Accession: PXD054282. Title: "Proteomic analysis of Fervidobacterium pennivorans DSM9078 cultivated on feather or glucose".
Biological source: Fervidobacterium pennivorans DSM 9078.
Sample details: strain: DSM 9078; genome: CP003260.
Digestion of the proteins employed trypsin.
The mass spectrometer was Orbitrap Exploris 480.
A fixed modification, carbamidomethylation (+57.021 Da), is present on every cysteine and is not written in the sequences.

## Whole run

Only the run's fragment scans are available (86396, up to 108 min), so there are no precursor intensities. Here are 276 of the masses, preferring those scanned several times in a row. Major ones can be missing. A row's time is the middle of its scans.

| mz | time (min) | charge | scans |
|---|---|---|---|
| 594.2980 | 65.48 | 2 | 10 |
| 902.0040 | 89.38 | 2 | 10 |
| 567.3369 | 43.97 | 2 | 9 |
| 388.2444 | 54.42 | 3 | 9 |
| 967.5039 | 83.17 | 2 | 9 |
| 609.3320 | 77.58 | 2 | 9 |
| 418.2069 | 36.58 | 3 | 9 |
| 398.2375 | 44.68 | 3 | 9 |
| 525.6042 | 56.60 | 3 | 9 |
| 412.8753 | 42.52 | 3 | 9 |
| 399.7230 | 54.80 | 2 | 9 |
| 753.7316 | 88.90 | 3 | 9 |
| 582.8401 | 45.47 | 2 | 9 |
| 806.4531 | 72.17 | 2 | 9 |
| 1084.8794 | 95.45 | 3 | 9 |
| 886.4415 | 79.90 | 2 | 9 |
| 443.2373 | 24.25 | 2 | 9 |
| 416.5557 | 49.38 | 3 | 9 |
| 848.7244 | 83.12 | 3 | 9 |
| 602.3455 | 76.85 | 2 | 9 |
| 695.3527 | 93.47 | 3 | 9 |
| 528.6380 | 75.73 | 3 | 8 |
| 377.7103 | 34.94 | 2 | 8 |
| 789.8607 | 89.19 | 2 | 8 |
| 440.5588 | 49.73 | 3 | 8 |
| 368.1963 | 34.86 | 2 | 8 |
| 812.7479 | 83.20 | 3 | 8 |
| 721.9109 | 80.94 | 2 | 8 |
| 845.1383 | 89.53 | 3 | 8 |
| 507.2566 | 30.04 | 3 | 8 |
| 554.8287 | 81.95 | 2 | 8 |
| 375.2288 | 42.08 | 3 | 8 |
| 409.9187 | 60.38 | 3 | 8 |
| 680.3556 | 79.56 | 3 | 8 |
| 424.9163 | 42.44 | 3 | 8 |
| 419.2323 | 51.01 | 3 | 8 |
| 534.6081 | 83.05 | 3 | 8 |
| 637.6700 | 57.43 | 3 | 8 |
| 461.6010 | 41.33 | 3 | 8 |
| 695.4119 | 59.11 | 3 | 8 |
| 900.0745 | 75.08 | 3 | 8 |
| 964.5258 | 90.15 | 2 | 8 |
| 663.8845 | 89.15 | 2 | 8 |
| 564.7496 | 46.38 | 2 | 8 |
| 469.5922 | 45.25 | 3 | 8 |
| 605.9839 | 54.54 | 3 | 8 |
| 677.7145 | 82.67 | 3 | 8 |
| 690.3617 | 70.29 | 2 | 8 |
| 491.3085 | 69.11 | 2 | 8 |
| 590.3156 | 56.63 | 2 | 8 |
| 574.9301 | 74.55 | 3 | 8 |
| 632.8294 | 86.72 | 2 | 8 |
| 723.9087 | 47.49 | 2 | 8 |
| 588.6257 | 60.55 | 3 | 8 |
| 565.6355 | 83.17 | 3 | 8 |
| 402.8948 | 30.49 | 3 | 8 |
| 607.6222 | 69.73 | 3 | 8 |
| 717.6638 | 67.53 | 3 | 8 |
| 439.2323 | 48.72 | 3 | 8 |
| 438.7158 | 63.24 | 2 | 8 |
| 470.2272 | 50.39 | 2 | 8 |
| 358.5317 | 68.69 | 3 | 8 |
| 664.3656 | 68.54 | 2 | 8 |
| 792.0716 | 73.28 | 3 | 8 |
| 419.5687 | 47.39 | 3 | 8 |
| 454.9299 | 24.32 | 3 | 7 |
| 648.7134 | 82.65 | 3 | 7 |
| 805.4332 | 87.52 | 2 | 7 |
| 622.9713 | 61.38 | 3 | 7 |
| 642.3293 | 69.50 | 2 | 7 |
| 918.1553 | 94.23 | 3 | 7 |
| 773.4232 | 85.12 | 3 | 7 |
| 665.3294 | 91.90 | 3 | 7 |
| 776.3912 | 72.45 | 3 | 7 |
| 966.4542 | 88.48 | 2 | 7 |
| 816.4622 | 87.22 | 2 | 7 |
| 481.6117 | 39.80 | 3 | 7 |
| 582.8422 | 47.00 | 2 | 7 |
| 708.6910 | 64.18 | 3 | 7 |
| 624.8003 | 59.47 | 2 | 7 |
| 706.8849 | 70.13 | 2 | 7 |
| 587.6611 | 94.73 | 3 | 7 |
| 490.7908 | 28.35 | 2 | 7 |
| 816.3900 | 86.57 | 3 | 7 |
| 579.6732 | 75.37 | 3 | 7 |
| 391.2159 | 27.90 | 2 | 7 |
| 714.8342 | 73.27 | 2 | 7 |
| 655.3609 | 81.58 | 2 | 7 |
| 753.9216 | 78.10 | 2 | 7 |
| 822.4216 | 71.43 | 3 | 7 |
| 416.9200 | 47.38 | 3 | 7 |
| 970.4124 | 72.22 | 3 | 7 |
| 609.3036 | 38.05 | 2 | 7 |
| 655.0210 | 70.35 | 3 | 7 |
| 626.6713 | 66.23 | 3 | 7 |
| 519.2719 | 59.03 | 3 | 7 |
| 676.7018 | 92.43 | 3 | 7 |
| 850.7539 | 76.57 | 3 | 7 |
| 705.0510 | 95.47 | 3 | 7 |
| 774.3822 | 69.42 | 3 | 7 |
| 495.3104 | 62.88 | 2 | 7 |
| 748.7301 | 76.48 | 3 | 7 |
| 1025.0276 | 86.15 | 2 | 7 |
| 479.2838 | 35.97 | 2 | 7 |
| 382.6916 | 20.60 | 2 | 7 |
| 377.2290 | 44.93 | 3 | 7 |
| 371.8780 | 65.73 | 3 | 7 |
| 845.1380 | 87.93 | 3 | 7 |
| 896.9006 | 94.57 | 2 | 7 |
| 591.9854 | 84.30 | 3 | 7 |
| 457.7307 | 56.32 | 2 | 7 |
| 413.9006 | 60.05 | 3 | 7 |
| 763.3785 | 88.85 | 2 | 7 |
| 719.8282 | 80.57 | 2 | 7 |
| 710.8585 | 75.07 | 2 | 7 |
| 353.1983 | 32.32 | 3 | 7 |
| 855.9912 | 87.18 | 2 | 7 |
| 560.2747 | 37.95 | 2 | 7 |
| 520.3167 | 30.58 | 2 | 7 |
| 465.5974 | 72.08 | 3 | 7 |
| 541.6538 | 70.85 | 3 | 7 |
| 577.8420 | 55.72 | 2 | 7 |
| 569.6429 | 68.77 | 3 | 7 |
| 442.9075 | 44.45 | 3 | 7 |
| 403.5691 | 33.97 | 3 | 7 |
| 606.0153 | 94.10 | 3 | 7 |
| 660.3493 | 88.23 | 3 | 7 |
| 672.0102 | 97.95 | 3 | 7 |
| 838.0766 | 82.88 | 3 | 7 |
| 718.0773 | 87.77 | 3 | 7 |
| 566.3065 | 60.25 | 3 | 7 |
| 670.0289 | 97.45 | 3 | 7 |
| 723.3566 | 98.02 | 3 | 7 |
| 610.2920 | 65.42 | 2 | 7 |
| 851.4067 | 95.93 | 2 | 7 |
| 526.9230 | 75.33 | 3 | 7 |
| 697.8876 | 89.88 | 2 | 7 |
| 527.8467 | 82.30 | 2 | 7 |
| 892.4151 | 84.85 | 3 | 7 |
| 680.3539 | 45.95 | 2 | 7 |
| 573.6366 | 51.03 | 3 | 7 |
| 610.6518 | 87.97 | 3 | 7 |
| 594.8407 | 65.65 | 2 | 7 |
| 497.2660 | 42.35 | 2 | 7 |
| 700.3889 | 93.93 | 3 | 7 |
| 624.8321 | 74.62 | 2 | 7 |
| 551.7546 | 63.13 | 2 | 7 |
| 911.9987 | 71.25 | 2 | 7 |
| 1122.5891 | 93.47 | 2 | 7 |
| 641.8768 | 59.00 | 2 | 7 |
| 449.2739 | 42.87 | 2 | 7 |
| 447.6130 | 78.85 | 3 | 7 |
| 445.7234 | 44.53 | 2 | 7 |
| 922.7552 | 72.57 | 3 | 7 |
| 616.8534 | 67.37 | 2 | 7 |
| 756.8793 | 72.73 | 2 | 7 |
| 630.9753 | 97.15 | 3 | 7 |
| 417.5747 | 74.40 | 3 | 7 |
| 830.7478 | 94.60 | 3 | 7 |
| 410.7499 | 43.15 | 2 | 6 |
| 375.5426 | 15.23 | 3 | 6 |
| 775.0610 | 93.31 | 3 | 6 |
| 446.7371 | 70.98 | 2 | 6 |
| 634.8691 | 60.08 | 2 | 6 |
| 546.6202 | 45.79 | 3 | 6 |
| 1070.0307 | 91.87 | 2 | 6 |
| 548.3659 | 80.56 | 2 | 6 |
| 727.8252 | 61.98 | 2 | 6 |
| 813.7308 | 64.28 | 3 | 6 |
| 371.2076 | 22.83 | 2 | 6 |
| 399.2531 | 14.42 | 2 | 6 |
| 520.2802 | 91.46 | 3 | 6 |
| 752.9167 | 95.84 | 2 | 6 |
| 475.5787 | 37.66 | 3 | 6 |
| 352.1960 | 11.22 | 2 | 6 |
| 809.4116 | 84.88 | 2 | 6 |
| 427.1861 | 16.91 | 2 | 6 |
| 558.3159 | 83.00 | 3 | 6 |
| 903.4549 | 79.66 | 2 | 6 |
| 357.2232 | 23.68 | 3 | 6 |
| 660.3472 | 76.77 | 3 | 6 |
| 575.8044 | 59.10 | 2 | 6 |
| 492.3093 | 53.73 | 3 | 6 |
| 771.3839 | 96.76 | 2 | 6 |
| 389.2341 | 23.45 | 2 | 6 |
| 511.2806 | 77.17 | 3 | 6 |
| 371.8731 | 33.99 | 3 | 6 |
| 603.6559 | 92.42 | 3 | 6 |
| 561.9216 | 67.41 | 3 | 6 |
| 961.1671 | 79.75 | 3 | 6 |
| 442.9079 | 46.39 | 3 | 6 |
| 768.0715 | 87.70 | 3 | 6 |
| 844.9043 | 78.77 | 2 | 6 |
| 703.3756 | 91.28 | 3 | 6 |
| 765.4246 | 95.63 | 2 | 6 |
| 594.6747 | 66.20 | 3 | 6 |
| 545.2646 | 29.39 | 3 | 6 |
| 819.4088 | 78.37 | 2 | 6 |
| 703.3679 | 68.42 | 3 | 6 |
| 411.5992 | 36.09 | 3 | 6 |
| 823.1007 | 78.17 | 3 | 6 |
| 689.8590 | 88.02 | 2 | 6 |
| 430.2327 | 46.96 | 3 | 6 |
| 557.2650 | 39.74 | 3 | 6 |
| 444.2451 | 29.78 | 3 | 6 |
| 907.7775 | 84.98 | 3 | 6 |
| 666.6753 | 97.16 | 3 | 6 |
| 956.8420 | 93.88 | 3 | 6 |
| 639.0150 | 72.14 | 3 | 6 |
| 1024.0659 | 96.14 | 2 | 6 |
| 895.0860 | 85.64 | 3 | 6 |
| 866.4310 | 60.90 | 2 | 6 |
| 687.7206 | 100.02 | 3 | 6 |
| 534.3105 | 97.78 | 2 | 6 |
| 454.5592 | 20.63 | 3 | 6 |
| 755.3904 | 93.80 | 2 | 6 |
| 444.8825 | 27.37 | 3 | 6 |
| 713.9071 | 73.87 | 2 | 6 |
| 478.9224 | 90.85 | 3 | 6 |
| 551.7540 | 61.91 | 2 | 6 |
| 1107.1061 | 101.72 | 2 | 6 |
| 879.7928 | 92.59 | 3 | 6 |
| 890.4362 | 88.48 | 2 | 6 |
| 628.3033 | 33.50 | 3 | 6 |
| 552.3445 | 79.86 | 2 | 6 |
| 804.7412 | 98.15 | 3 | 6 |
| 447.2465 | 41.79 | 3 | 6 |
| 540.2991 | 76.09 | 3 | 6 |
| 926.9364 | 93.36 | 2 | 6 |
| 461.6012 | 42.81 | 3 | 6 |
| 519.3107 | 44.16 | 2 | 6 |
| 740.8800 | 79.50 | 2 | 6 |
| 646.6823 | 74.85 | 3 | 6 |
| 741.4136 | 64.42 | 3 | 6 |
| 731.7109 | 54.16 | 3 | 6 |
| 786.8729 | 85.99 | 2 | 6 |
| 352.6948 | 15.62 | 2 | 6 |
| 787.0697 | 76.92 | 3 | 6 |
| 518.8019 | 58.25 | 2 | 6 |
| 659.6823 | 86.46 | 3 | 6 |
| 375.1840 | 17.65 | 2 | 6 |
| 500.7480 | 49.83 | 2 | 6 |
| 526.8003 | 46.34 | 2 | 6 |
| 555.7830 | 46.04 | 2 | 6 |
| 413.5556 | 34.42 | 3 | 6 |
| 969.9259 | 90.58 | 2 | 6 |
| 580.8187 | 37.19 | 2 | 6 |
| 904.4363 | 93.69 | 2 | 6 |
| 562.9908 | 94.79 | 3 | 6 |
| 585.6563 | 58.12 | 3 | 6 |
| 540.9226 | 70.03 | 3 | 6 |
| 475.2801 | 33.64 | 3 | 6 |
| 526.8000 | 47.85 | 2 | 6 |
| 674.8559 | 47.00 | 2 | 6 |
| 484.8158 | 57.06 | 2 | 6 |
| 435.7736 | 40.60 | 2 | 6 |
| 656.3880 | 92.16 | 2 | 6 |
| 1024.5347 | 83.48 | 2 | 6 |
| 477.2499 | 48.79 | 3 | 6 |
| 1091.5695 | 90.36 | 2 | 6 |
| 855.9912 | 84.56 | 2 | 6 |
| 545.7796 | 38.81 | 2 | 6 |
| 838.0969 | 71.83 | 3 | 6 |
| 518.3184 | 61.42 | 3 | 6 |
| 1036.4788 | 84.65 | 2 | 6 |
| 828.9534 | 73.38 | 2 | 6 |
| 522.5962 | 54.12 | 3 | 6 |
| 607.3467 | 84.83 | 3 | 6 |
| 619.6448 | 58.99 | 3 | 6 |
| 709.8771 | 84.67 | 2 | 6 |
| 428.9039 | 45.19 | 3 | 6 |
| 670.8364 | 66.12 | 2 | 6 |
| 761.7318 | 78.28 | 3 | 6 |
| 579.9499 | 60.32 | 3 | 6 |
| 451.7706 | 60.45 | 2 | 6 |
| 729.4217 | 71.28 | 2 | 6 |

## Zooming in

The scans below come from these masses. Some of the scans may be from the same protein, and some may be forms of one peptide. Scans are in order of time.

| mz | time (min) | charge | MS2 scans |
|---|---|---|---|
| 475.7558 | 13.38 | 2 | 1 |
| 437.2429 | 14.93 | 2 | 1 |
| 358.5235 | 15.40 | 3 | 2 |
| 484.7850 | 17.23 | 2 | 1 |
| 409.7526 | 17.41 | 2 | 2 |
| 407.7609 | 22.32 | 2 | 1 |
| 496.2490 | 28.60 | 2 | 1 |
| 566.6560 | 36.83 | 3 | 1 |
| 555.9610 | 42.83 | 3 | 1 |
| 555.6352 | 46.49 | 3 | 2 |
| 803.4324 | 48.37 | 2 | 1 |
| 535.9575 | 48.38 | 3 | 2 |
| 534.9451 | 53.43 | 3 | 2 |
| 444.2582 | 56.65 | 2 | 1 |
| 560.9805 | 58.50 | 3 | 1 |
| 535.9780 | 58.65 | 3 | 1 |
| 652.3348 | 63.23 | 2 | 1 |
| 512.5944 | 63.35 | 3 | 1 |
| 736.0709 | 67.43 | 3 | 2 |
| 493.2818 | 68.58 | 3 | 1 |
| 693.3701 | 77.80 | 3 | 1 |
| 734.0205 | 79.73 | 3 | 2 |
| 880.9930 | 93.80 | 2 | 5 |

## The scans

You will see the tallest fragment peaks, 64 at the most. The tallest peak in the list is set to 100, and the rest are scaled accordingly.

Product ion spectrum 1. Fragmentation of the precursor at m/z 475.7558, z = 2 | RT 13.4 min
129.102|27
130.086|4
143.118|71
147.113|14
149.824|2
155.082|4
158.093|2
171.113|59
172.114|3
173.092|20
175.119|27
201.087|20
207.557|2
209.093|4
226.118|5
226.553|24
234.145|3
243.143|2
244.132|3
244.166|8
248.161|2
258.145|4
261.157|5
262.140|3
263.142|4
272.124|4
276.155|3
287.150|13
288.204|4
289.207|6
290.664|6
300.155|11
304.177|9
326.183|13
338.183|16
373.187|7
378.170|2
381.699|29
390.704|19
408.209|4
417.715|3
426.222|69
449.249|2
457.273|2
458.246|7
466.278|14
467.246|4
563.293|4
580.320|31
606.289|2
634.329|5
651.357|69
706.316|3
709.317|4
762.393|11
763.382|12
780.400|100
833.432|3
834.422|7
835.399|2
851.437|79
ID: VAEANKYR
Confidence: almost certain, 99%
Fragment ions: 143.12 -> a2, 158.09 -> y1-NH3, 171.11 -> b2, 172.11 -> b2 13C, 173.09 -> internal AE-CO, 175.12 -> y1, 201.09 -> internal AE, 243.14 -> internal NK, 272.12 -> internal AEA, 290.66 -> y4^2, 300.16 -> b3, 326.18 -> y5^2, 338.18 -> y2, 381.70 -> y6-H2O^2, 390.70 -> y6^2, 426.22 -> y7^2, 449.25 -> y3-NH3, 466.28 -> y3, 467.25 -> precursor-NH3^2, 563.29 -> y4-NH3, 580.32 -> y4, 634.33 -> y5-NH3, 651.36 -> y5, 762.39 -> y6-H2O, 780.40 -> y6, 833.43 -> y7-H2O, 851.44 -> y7

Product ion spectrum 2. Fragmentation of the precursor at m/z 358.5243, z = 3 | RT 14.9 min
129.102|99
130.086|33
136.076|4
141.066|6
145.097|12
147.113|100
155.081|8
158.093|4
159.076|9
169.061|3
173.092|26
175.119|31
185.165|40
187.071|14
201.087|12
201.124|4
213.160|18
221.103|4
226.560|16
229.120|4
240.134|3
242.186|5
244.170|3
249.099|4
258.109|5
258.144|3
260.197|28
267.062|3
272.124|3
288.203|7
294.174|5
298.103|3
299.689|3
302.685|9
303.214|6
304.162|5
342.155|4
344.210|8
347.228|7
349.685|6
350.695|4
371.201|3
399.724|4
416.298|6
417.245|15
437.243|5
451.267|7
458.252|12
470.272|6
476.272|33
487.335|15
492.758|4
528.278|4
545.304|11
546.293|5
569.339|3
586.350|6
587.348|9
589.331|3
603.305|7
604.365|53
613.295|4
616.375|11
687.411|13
ID: AEGEAEAIKR
Confidence: almost certain, 99%
Fragment ions: 158.09 -> y1-NH3, 173.09 -> a2, 175.12 -> y1, 201.09 -> b2, 244.17 -> y4^2, 258.11 -> b3, 299.69 -> y5-H2O^2, 303.21 -> y2, 344.21 -> y6^2, 399.72 -> y7-H2O^2, 416.30 -> y3, 437.24 -> y8^2, 487.34 -> y4, 492.76 -> y9-H2O^2, 616.38 -> y5, 687.41 -> y6

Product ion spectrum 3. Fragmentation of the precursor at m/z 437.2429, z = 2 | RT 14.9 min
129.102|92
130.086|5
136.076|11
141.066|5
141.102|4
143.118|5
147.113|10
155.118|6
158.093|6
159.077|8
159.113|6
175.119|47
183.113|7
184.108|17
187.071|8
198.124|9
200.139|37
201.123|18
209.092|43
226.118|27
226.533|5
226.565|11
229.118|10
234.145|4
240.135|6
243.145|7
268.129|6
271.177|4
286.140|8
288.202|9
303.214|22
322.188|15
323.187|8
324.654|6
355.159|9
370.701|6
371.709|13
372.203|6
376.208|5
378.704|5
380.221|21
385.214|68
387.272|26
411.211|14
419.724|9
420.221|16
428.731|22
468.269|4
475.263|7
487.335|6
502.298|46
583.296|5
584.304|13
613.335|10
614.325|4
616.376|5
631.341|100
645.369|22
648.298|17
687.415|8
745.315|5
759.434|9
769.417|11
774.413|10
ID: NKEDVIR
Confidence: highly likely, 90%
Fragment ions: 158.09 -> y1-NH3, 175.12 -> y1, 226.12 -> b2-NH3, 243.15 -> b2, 271.18 -> y2-NH3, 288.20 -> y2, 355.16 -> b3-NH3, 371.71 -> y6-NH3^2, 380.22 -> y6^2, 387.27 -> y3, 428.73 -> precursor-NH3^2, 502.30 -> y4, 613.34 -> y5-H2O, 631.34 -> y5, 759.43 -> y6

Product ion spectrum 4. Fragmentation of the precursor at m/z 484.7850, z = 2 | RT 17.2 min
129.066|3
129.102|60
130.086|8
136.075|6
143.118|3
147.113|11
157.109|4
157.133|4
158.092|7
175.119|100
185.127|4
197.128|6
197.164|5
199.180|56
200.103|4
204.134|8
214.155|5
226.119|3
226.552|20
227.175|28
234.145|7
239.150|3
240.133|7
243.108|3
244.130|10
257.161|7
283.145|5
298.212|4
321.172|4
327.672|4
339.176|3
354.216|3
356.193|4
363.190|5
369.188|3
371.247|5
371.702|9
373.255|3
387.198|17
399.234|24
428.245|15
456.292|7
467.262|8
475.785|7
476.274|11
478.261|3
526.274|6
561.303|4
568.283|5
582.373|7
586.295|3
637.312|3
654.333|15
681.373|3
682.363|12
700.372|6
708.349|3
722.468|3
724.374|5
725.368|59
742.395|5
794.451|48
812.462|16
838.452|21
ID: LLAQRPDR
Confidence: almost certain, 99%
Fragment ions: 157.11 -> y1-H2O, 157.13 -> internal LA-CO, 158.09 -> y1-NH3, 175.12 -> y1, 185.13 -> internal LA, 199.18 -> a2, 200.10 -> internal AQ, 227.18 -> b2, 298.21 -> b3, 327.67 -> y5-NH3^2, 363.19 -> y6-NH3^2, 369.19 -> y3-H2O, 371.70 -> y6^2, 387.20 -> y3, 428.25 -> y7^2, 475.79 -> precursor-H2O^2, 476.27 -> precursor-NH3^2, 526.27 -> y4-NH3, 582.37 -> b5, 654.33 -> y5-NH3, 725.37 -> y6-NH3, 742.40 -> y6, 794.45 -> b7, 838.45 -> y7-NH3

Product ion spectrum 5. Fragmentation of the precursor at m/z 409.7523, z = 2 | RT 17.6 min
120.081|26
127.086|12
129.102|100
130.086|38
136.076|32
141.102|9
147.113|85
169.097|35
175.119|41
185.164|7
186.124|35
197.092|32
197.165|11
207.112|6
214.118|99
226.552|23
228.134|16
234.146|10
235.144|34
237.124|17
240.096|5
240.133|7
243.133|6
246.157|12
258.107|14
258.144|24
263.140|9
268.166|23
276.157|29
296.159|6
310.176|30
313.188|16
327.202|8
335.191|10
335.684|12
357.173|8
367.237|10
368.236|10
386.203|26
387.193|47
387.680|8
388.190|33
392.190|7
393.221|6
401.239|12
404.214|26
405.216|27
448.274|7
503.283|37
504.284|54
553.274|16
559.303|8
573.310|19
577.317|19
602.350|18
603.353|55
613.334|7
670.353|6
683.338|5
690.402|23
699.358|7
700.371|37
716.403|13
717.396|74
ID: KIELTSK
Confidence: more likely than not, 80%
Runners-up: KITTVEK, less likely, 10%
Fragment ions (top candidate): 129.10 -> y1-H2O, 130.09 -> y1-NH3, 147.11 -> y1, 234.15 -> y2, 335.19 -> y3, 401.24 -> precursor-NH3^2, 448.27 -> y4, 559.30 -> y5-H2O, 577.32 -> y5, 690.40 -> y6
Another precursor seems to contribute: VNVVQEK/2 at m/z 408.23, with 214.12 -> b2, 276.16 -> y2, 313.19 -> b3, 404.21 -> y3, 503.28 -> y4, 602.35 -> y5

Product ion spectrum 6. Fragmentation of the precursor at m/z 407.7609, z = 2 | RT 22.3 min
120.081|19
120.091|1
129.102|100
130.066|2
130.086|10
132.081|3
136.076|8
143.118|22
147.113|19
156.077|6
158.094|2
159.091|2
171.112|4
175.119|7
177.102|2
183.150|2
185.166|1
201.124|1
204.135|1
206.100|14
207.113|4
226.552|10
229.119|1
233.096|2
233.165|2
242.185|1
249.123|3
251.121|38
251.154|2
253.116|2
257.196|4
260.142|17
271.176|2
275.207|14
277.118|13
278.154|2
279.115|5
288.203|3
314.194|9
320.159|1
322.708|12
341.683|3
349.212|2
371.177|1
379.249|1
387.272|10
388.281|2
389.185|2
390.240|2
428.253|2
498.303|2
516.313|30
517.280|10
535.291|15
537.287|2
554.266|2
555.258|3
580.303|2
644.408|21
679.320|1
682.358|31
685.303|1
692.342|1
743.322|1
ID: GLKEVIR
Confidence: highly likely, 95%
Fragment ions: 143.12 -> a2, 158.09 -> y1-NH3, 171.11 -> b2, 175.12 -> y1, 271.18 -> y2-NH3, 288.20 -> y2, 314.19 -> y5-NH3^2, 322.71 -> y5^2, 379.25 -> y6^2, 387.27 -> y3, 428.25 -> b4, 498.30 -> y4-H2O, 516.31 -> y4, 644.41 -> y5

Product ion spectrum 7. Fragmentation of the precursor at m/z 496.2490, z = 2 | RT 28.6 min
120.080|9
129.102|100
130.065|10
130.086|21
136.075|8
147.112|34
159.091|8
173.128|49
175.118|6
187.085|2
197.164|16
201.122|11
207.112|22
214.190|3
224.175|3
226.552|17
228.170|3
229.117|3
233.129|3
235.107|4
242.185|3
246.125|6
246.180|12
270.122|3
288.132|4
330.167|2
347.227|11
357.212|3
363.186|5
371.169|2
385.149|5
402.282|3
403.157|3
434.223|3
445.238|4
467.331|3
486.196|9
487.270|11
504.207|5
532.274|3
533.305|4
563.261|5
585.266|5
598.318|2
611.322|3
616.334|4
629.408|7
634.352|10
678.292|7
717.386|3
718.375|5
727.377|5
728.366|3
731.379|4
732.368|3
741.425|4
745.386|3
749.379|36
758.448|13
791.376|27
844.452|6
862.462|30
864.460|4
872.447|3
ID: TVLDEATDK
Confidence: almost certain, 99%
Fragment ions: 129.10 -> y1-H2O, 130.09 -> y1-NH3, 147.11 -> y1, 173.13 -> a2, 201.12 -> b2, 363.19 -> y3, 434.22 -> y4, 563.26 -> y5, 678.29 -> y6, 791.38 -> y7

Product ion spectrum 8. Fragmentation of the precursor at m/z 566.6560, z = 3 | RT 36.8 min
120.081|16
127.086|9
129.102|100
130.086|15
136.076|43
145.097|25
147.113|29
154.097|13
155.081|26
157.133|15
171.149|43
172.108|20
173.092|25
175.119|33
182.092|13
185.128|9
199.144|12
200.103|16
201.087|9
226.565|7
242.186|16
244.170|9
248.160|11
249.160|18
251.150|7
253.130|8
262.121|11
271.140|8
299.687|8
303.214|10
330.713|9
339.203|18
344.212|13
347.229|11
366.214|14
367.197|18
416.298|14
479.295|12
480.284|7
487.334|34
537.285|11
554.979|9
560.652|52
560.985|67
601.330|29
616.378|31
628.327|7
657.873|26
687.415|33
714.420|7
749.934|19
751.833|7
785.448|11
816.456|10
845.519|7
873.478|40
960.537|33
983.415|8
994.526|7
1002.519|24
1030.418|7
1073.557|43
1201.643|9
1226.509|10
Relative to scan 2, the neutral mass is about 624.40 Da heavier. The peaks in common include scan 2's y1, y2, y3, y4, y4^2, y5, y6 and y6^2.
ID: QAAILKAEGEAEAIKR
Confidence: almost certain, 99%
Fragment ions: 157.13 -> internal AI-CO, 172.11 -> a2, 173.09 -> internal AE-CO, 175.12 -> y1, 182.09 -> b2-H2O, 185.13 -> internal AI, 200.10 -> b2, 201.09 -> internal AE, 242.19 -> internal LK, 244.17 -> y4^2, 253.13 -> b3-H2O, 271.14 -> b3, 299.69 -> y5-H2O^2, 303.21 -> y2, 344.21 -> y6^2, 366.21 -> b4-H2O, 367.20 -> b4-NH3, 416.30 -> y3, 479.30 -> b5-H2O, 480.28 -> b5-NH3, 487.33 -> y4, 537.29 -> y10^2, 560.65 -> precursor-H2O^3, 560.99 -> precursor-NH3^3, 601.33 -> y11^2, 616.38 -> y5, 657.87 -> y12^2, 687.42 -> y6, 714.42 -> y13^2, 749.93 -> y14^2, 785.45 -> y15^2, 816.46 -> y7, 873.48 -> y8, 994.53 -> b10-NH3, 1002.52 -> y9, 1073.56 -> y10, 1201.64 -> y11

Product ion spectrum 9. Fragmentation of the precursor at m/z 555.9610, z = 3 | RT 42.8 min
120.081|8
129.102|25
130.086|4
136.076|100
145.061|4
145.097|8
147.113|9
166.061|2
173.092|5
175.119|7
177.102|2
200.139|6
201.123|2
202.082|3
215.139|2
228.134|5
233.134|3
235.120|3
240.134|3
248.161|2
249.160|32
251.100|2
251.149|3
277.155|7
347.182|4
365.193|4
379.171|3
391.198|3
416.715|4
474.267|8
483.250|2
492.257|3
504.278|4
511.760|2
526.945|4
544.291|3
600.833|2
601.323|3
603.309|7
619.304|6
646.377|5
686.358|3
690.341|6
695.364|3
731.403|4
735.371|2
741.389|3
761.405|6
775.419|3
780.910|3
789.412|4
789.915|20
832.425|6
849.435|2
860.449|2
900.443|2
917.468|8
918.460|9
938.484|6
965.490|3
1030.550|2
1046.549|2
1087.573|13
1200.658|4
ID: YLETLKEVAN[Deamidated]GQATK
Confidence: almost certain, 98%
Fragment ions: 129.10 -> y1-H2O, 130.09 -> y1-NH3, 136.08 -> imm Y, 145.10 -> internal AT-CO, 147.11 -> y1, 173.09 -> internal AT, 215.14 -> internal TL, 248.16 -> y2, 249.16 -> a2, 277.16 -> b2, 504.28 -> y5, 619.30 -> y6, 686.36 -> y13-H2O^2, 690.34 -> y7, 695.36 -> y13^2, 731.40 -> b6-NH3, 789.41 -> y8, 900.44 -> y9-H2O, 918.46 -> y9, 1030.55 -> b9-NH3, 1046.55 -> y10

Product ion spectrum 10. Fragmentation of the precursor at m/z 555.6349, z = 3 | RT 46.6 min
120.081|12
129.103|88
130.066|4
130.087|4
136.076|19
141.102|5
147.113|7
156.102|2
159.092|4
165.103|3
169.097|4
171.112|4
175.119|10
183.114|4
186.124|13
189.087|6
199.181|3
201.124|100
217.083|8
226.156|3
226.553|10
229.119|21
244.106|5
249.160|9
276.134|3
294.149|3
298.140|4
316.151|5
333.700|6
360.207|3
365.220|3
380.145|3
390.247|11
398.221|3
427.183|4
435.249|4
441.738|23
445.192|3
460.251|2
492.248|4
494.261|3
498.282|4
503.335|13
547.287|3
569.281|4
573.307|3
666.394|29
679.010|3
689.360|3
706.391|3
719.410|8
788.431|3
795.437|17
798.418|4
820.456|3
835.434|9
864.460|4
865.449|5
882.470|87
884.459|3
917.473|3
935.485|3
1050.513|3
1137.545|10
Relative to scan 9, this peptide measures about 0.98 Da lighter. Recurring here: scan 9's y1. Shifted by that mass: scan 9's y7 to 689.36, y8 to 788.43, y9 to 917.47.
ID: YLETLKEVANGQATK
Confidence: highly likely, 90%
Fragment ions: 129.10 -> y1-H2O, 130.09 -> y1-NH3, 136.08 -> imm Y, 147.11 -> y1, 249.16 -> a2, 689.36 -> y7, 788.43 -> y8, 917.47 -> y9
Another precursor seems to contribute: DISEYLSKR/2 at m/z 555.79, with 175.12 -> y1, 229.12 -> b2, 316.15 -> b3, 390.25 -> y3, 445.19 -> b4, 666.39 -> y5, 795.44 -> y6, 882.47 -> y7

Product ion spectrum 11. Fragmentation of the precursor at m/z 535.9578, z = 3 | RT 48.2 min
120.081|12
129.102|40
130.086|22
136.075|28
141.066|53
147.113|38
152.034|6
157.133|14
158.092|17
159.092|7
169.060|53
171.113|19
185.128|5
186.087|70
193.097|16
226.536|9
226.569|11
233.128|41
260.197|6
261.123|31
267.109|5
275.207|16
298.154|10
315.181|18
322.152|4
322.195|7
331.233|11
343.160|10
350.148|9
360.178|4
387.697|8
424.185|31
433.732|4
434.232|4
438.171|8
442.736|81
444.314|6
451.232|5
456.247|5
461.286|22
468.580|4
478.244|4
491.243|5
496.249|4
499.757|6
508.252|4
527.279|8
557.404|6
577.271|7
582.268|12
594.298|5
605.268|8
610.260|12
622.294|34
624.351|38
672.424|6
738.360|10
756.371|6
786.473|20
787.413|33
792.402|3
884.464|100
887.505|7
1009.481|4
ID: AIHEGNPTNDLIAIK
Confidence: almost certain, 99%
Fragment ions: 129.10 -> y1-H2O, 130.09 -> y1-NH3, 147.11 -> y1, 157.13 -> a2, 185.13 -> b2, 260.20 -> y2, 331.23 -> y3, 360.18 -> b7^2, 444.31 -> y4, 451.23 -> b4, 508.25 -> b5, 557.40 -> y5, 594.30 -> a6, 605.27 -> b6-NH3, 622.29 -> b6, 672.42 -> y6, 786.47 -> y7

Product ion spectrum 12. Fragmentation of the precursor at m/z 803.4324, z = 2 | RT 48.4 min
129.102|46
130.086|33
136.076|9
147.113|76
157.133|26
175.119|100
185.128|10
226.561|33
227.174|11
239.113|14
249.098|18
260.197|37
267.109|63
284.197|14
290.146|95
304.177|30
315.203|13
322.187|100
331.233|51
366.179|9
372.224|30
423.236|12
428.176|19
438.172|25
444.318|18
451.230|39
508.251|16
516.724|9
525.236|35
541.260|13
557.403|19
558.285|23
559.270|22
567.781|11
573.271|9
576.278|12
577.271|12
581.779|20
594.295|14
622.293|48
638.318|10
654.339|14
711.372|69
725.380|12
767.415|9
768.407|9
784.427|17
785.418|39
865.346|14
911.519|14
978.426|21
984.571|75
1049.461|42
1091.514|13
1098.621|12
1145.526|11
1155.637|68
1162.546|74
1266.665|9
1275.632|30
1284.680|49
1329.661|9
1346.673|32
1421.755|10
Same neutral mass as scan 11, at another charge and at about the same time. Recurring here: that scan's b4, b5, b6, y1, y2, y3, y4 and y5.
ID: AIHEGNPTNDLIAIK
Confidence: almost certain, 99%
Fragment ions: 129.10 -> y1-H2O, 130.09 -> y1-NH3, 147.11 -> y1, 157.13 -> a2, 185.13 -> b2, 227.17 -> internal LI, 239.11 -> internal HE-CO, 249.10 -> internal HE-H2O, 260.20 -> y2, 267.11 -> internal HE, 304.18 -> b3-H2O, 322.19 -> b3, 331.23 -> y3, 423.24 -> a4, 428.18 -> internal PTND, 438.17 -> internal HEGN, 444.32 -> y4, 451.23 -> b4, 508.25 -> b5, 516.72 -> b10-NH3^2, 525.24 -> b10^2, 541.26 -> internal PTNDL, 557.40 -> y5, 573.27 -> b11-NH3^2, 581.78 -> b11^2, 594.30 -> a6, 622.29 -> b6, 638.32 -> b12^2, 711.37 -> y13^2, 984.57 -> y9, 1049.46 -> b10, 1098.62 -> y10, 1145.53 -> b11-NH3, 1155.64 -> y11, 1162.55 -> b11, 1266.67 -> y12-H2O, 1275.63 -> b12, 1284.68 -> y12, 1346.67 -> b13

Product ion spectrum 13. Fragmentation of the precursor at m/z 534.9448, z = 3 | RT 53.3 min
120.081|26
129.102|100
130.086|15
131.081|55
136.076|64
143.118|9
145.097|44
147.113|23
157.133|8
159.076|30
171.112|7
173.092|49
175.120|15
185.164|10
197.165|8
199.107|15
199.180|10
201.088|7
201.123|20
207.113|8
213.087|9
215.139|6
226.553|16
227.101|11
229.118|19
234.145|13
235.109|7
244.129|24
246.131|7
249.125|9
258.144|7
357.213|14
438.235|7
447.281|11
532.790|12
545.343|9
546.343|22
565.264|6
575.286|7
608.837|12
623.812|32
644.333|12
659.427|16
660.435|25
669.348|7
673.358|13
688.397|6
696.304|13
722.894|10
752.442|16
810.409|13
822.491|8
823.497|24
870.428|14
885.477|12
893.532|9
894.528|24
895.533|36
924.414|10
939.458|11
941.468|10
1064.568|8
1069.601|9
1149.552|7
ID: KIDPPKDIMEAMSK
Confidence: highly likely, 90%
Fragment ions: 129.10 -> y1-H2O, 130.09 -> y1-NH3, 147.11 -> y1, 234.15 -> y2, 357.21 -> b3, 565.26 -> y5, 575.29 -> y10^2, 623.81 -> y11^2, 696.30 -> y6, 924.41 -> y8, 1149.55 -> y10

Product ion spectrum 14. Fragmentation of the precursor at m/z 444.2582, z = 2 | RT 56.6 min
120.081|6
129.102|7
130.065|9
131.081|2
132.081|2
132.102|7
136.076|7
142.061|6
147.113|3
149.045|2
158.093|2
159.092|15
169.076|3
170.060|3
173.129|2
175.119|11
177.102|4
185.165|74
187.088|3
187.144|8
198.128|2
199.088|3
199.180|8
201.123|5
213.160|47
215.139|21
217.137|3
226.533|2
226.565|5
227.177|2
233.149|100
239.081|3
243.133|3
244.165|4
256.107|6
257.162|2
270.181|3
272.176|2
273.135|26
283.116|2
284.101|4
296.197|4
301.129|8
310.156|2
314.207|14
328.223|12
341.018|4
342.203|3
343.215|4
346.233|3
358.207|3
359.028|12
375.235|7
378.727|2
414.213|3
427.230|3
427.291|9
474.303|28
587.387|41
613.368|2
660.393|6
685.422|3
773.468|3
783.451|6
ID: NWIVTVR
Confidence: almost certain, 99%
Fragment ions: 158.09 -> y1-NH3, 159.09 -> imm W, 175.12 -> y1, 257.16 -> y2-NH3, 273.14 -> a2, 283.12 -> b2-H2O, 284.10 -> b2-NH3, 296.20 -> internal IVT-H2O, 301.13 -> b2, 314.21 -> internal IVT, 358.21 -> y3-NH3, 375.24 -> y3, 378.73 -> y6-NH3^2, 414.21 -> b3, 474.30 -> y4, 587.39 -> y5, 773.47 -> y6

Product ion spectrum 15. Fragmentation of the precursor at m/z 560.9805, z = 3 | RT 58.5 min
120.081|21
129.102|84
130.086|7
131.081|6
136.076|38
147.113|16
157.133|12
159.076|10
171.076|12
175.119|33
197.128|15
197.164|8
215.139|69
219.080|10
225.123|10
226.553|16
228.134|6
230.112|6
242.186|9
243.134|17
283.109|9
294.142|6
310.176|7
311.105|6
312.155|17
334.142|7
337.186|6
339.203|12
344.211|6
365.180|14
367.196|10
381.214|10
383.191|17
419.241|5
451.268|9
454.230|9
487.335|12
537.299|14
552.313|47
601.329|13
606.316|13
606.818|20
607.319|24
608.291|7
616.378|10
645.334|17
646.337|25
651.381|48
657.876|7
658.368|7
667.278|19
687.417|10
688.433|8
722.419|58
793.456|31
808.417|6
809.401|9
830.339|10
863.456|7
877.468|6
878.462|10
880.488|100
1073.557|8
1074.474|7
Compared with scan 8, this peptide measures about 17.03 Da lighter. Shared peaks include scan 8's y1, y4, y5, y6, y6^2, y10, y11^2 and y12^2.
ID: [Gln->pyro-Glu]-QAAILKAEGEAEAIKR
Confidence: highly likely, 90%
Fragment ions: 175.12 -> y1, 339.20 -> a4, 344.21 -> y6^2, 367.20 -> b4, 487.34 -> y4, 601.33 -> y11^2, 616.38 -> y5, 657.88 -> y12^2, 687.42 -> y6, 1073.56 -> y10
Another precursor seems to contribute: ELSAAVTYLR/2 at m/z 561.81, with 243.13 -> b2, 451.27 -> y3, 552.31 -> y4, 651.38 -> y5, 722.42 -> y6, 793.46 -> y7, 880.49 -> y8

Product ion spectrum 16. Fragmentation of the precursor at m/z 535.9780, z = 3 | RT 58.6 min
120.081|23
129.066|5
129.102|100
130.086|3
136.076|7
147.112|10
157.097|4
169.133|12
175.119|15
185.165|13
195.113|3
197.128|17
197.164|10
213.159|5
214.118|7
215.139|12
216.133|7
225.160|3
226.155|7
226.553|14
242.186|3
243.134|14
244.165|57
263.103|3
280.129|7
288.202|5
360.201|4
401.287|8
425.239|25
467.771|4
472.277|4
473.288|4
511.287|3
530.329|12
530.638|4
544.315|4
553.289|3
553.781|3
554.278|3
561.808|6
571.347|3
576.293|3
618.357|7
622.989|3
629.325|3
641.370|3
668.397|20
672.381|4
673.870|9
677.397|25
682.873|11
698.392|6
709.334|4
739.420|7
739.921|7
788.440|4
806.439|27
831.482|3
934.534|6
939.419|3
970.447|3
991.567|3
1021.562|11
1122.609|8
ID: KIELTSKEFEILR
Confidence: almost certain, 99%
Fragment ions: 120.08 -> imm F, 175.12 -> y1, 225.16 -> b2-NH3, 242.19 -> b2, 288.20 -> y2, 401.29 -> y3, 467.77 -> y7^2, 511.29 -> y8^2, 530.33 -> y4, 561.81 -> y9^2, 618.36 -> y10^2, 673.87 -> y11-H2O^2, 677.40 -> y5, 682.87 -> y11^2, 739.42 -> y12^2, 739.92 -> y12^2 13C, 806.44 -> y6, 934.53 -> y7, 1021.56 -> y8, 1122.61 -> y9

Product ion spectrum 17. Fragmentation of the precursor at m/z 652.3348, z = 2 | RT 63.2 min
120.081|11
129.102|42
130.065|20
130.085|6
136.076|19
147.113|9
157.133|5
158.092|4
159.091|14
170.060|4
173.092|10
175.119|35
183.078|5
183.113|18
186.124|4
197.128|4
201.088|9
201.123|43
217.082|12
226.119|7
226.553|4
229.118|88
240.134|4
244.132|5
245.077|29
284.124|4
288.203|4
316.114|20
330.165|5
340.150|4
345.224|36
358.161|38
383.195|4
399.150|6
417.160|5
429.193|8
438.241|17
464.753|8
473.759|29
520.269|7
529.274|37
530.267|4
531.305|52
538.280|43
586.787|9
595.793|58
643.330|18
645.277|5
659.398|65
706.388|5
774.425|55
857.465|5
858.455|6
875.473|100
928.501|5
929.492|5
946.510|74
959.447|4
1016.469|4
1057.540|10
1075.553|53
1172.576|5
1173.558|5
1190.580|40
ID: LDEATDKWGIR
Confidence: almost certain, 99%
Fragment ions: 158.09 -> y1-NH3, 159.09 -> imm W, 173.09 -> internal AT, 175.12 -> y1, 183.08 -> internal EA-H2O, 201.09 -> internal EA, 201.12 -> a2, 217.08 -> internal TD, 229.12 -> b2, 245.08 -> internal DE, 288.20 -> y2, 316.11 -> internal DEA, 330.17 -> a3, 340.15 -> b3-H2O, 345.22 -> y3, 358.16 -> b3, 417.16 -> internal DEAT, 438.24 -> y7^2, 464.75 -> y8-H2O^2, 473.76 -> y8^2, 529.27 -> y9-H2O^2, 531.31 -> y4, 538.28 -> y9^2, 586.79 -> y10-H2O^2, 595.79 -> y10^2, 643.33 -> precursor-H2O^2, 645.28 -> b6, 659.40 -> y5, 774.43 -> y6, 857.47 -> y7-H2O, 875.47 -> y7, 928.50 -> y8-H2O, 929.49 -> y8-NH3, 946.51 -> y8, 959.45 -> b8, 1016.47 -> b9, 1057.54 -> y9-H2O, 1075.55 -> y9, 1172.58 -> y10-H2O, 1173.56 -> y10-NH3, 1190.58 -> y10

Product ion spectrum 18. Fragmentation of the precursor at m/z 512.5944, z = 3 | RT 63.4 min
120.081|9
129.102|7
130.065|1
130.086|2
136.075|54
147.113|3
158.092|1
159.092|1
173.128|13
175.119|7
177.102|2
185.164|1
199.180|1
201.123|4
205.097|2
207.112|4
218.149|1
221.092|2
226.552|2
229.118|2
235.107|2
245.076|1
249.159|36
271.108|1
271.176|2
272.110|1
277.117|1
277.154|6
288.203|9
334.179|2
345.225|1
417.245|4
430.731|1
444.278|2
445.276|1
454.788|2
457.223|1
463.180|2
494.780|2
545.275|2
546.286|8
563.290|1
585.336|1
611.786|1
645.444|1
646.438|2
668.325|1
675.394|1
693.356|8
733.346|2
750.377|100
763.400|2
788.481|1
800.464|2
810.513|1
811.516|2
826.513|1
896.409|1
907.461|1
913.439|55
ID: TVLDEATDKW[Dioxidation]GIR
Confidence: about even, 40%
Runners-up: something else, about even, 60%
Fragment ions: 158.09 -> y1-NH3, 159.09 -> imm W, 173.13 -> a2, 175.12 -> y1, 201.12 -> b2, 271.18 -> y2-NH3, 288.20 -> y2, 345.23 -> y3, 545.28 -> y9-H2O^2, 563.29 -> y4, 611.79 -> y10^2, 668.33 -> y11^2, 907.46 -> y7

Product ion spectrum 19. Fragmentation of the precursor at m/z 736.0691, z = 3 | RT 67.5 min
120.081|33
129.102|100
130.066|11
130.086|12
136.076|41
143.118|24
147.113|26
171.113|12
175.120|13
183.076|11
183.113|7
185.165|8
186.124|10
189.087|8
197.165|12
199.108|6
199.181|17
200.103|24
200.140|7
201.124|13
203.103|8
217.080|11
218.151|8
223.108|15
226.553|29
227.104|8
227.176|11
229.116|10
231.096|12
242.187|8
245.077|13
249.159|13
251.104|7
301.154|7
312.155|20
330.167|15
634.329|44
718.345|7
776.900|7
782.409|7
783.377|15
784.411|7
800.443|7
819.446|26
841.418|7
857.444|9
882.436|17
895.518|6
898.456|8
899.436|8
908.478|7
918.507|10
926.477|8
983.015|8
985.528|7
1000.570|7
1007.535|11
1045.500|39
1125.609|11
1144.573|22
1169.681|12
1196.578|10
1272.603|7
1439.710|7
ID: KIIGIELGADDYVGKPFNTR
Confidence: almost certain, 99%
Fragment ions: 120.08 -> imm F, 136.08 -> imm Y, 175.12 -> y1, 242.19 -> b2, 634.33 -> y5, 776.90 -> y14^2, 819.45 -> y7, 841.42 -> y15^2, 918.51 -> y8, 926.48 -> y17^2, 983.02 -> y18^2, 1007.54 -> b19-H2O^2, 1125.61 -> b11, 1439.71 -> y13

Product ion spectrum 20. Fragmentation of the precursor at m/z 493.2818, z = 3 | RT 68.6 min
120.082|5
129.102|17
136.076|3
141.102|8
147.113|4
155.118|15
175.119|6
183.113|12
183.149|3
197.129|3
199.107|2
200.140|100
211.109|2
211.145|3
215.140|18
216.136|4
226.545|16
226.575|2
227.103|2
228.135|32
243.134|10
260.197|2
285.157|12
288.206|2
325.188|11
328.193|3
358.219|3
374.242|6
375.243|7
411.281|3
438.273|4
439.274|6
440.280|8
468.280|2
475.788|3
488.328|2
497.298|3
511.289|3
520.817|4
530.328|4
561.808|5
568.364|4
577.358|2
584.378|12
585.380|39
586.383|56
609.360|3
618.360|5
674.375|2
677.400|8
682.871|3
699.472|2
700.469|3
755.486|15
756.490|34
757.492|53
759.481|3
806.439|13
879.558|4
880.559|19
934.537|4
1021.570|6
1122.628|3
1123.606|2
Compared with scan 16, the neutral mass is about 128.09 Da lighter. Recurring here: scan 16's y6, y7, y8, y8^2, y9, y9^2, y10^2 and y11^2.
ID: IELTSKEFEILR
Confidence: almost certain, 99%
Fragment ions: 120.08 -> imm F, 175.12 -> y1, 215.14 -> a2, 243.13 -> b2, 288.21 -> y2, 511.29 -> y8^2, 530.33 -> y4, 561.81 -> y9^2, 609.36 -> y10-H2O^2, 618.36 -> y10^2, 674.38 -> y11-NH3^2, 677.40 -> y5, 682.87 -> y11^2, 806.44 -> y6, 934.54 -> y7, 1021.57 -> y8, 1122.63 -> y9

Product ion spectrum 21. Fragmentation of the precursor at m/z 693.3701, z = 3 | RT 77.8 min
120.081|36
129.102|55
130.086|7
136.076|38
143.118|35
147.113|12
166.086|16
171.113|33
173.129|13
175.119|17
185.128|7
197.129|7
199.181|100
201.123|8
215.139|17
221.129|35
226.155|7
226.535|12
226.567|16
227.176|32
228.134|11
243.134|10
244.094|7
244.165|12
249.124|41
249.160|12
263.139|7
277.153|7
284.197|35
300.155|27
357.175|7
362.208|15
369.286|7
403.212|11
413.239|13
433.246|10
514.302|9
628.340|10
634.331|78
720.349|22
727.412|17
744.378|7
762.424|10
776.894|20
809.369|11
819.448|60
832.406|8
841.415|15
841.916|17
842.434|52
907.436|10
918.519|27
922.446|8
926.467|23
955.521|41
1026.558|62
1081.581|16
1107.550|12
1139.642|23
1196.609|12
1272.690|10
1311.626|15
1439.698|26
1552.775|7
Compared with scan 19, the neutral mass is about 128.10 Da lighter. Shared peaks include scan 19's y1, y5, y7, y8, y13, y14^2, y15^2 and y17^2.
ID: IIGIELGADDYVGKPFNTR
Confidence: almost certain, 99%
Fragment ions: 120.08 -> imm F, 136.08 -> imm Y, 143.12 -> internal IG-CO, 171.11 -> internal IG, 175.12 -> y1, 199.18 -> a2, 215.14 -> internal IE-CO, 226.16 -> internal KP, 227.18 -> b2, 243.13 -> internal IE, 244.09 -> internal GAD, 263.14 -> internal YV, 284.20 -> b3, 300.16 -> internal GIE, 357.18 -> internal LGAD, 413.24 -> internal IGIE, 634.33 -> y5, 720.35 -> y13^2, 762.42 -> y6, 776.89 -> y14^2, 819.45 -> y7, 832.41 -> y15-H2O^2, 841.42 -> y15^2, 841.92 -> y15^2 13C, 918.52 -> y8, 926.47 -> y17^2, 1081.58 -> y9, 1196.61 -> y10, 1311.63 -> y11, 1439.70 -> y13, 1552.78 -> y14

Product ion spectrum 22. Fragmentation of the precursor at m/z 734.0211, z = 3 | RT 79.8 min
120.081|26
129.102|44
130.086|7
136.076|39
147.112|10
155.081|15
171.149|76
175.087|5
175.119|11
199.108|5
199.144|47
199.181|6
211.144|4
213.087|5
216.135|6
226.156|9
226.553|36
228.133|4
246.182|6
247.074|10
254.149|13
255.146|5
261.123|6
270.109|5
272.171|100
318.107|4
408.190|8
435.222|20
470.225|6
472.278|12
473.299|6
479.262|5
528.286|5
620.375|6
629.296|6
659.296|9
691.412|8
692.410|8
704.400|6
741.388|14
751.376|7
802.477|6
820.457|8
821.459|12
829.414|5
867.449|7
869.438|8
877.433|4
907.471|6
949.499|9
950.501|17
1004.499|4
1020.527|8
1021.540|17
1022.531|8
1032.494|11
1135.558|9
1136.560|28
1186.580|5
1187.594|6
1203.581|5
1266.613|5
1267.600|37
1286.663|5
ID: YGKLEIYPEDYTVFYDGK
Confidence: highly likely, 90%
Fragment ions: 120.08 -> imm F, 129.10 -> y1-H2O, 130.09 -> y1-NH3, 136.08 -> imm Y, 147.11 -> y1, 629.30 -> y5, 704.40 -> b6, 829.41 -> y7, 867.45 -> b7
Another precursor seems to contribute: VVMDAEEAFNIVK/2 at m/z 732.87, with 199.14 -> b2, 246.18 -> y2, 620.38 -> y5, 691.41 -> y6, 820.46 -> y7, 949.50 -> y8, 1266.61 -> y11

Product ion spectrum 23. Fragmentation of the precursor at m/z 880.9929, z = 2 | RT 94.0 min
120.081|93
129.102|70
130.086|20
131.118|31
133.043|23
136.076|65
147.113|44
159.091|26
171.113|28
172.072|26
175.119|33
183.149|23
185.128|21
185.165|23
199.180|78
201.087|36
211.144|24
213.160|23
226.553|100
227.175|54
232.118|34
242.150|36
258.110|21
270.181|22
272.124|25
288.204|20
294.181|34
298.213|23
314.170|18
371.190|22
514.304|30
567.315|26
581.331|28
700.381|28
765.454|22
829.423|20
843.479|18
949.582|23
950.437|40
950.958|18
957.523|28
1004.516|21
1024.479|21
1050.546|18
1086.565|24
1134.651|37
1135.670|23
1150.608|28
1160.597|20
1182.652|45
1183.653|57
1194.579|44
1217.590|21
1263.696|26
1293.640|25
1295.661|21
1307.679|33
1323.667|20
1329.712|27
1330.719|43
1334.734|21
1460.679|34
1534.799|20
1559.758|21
ID: LIAEAEGQALAITSVFK
Confidence: almost certain, 99%
Fragment ions: 120.08 -> imm F, 129.10 -> y1-H2O, 130.09 -> y1-NH3, 147.11 -> y1, 199.18 -> a2, 227.18 -> b2, 258.11 -> internal AEG, 272.12 -> internal AEA, 294.18 -> y2, 298.21 -> b3, 314.17 -> internal IAE, 581.33 -> y5, 765.45 -> y7, 949.58 -> y9, 1050.55 -> b11-NH3, 1134.65 -> y11, 1263.70 -> y12, 1334.73 -> y13, 1534.80 -> y15

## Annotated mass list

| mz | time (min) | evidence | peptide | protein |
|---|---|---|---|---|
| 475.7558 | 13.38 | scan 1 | VAEANKYR | Membrane protease subunit, stomatin/prohibitin (H9UC10) |
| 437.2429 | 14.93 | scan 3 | NKEDVIR | - |
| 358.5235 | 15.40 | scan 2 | AEGEAEAIKR | Membrane protease subunit, stomatin/prohibitin (H9UC10) |
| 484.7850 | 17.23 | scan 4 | LLAQRPDR | Response regulator with CheY-like receiver domain and winged-helix DNA-binding domain (H9UEA9) |
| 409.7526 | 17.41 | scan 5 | KIELTSK (uncertain) | Response regulator with CheY-like receiver domain and winged-helix DNA-binding domain (H9UEA9), if the peptide is right |
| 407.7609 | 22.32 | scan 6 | GLKEVIR | Response regulator with CheY-like receiver domain and winged-helix DNA-binding domain (H9UEA9) |
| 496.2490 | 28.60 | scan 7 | TVLDEATDK | Membrane protease subunit, stomatin/prohibitin (H9UC10) |
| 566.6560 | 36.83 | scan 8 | QAAILKAEGEAEAIKR | Membrane protease subunit, stomatin/prohibitin (H9UC10) |
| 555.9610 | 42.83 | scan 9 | YLETLKEVAN[Deamidated]GQATK | Membrane protease subunit, stomatin/prohibitin (H9UC10) |
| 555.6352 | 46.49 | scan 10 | YLETLKEVANGQATK | Membrane protease subunit, stomatin/prohibitin (H9UC10) |
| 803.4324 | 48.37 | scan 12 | AIHEGNPTNDLIAIK | Membrane protease subunit, stomatin/prohibitin (H9UC10) |
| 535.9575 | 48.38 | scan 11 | AIHEGNPTNDLIAIK | Membrane protease subunit, stomatin/prohibitin (H9UC10) |
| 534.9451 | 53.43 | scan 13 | KIDPPKDIMEAMSK | Membrane protease subunit, stomatin/prohibitin (H9UC10) |
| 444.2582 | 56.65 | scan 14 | NWIVTVR | Response regulator with CheY-like receiver domain and winged-helix DNA-binding domain (H9UEA9) |
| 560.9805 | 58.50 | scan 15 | [Gln->pyro-Glu]-QAAILKAEGEAEAIKR | Membrane protease subunit, stomatin/prohibitin (H9UC10) |
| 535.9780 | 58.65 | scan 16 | KIELTSKEFEILR | Response regulator with CheY-like receiver domain and winged-helix DNA-binding domain (H9UEA9) |
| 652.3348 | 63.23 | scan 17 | LDEATDKWGIR | Membrane protease subunit, stomatin/prohibitin (H9UC10) |
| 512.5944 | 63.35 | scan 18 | TVLDEATDKW[Dioxidation]GIR (only a guess) | Membrane protease subunit, stomatin/prohibitin (H9UC10), if the peptide is right |
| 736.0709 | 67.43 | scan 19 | KIIGIELGADDYVGKPFNTR | Response regulator with CheY-like receiver domain and winged-helix DNA-binding domain (H9UEA9) |
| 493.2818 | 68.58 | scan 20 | IELTSKEFEILR | Response regulator with CheY-like receiver domain and winged-helix DNA-binding domain (H9UEA9) |
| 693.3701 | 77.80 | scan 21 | IIGIELGADDYVGKPFNTR | Response regulator with CheY-like receiver domain and winged-helix DNA-binding domain (H9UEA9) |
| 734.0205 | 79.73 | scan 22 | YGKLEIYPEDYTVFYDGK | Response regulator with CheY-like receiver domain and winged-helix DNA-binding domain (H9UEA9) |
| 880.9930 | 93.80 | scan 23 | LIAEAEGQALAITSVFK | Membrane protease subunit, stomatin/prohibitin (H9UC10) |

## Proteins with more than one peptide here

- Scans 1, 2, 7, 8, 9, 10, 11, 12, 13, 15, 17 and 23: 9 peptides of Membrane protease subunit, stomatin/prohibitin (Ferpe_0943, H9UC10). These scans cover residues 140-152, 160-173 and 204-274 of its 312 residues. Scan 18 may belong here too.
- Scans 4, 6, 14, 16, 19, 20, 21 and 22: 8 peptides of Response regulator with CheY-like receiver domain and winged-helix DNA-binding domain (Ferpe_1799, H9UEA9). These scans cover residues 87-106, 121-166 and 203-209 of its 231 residues. Scan 5 may belong here too.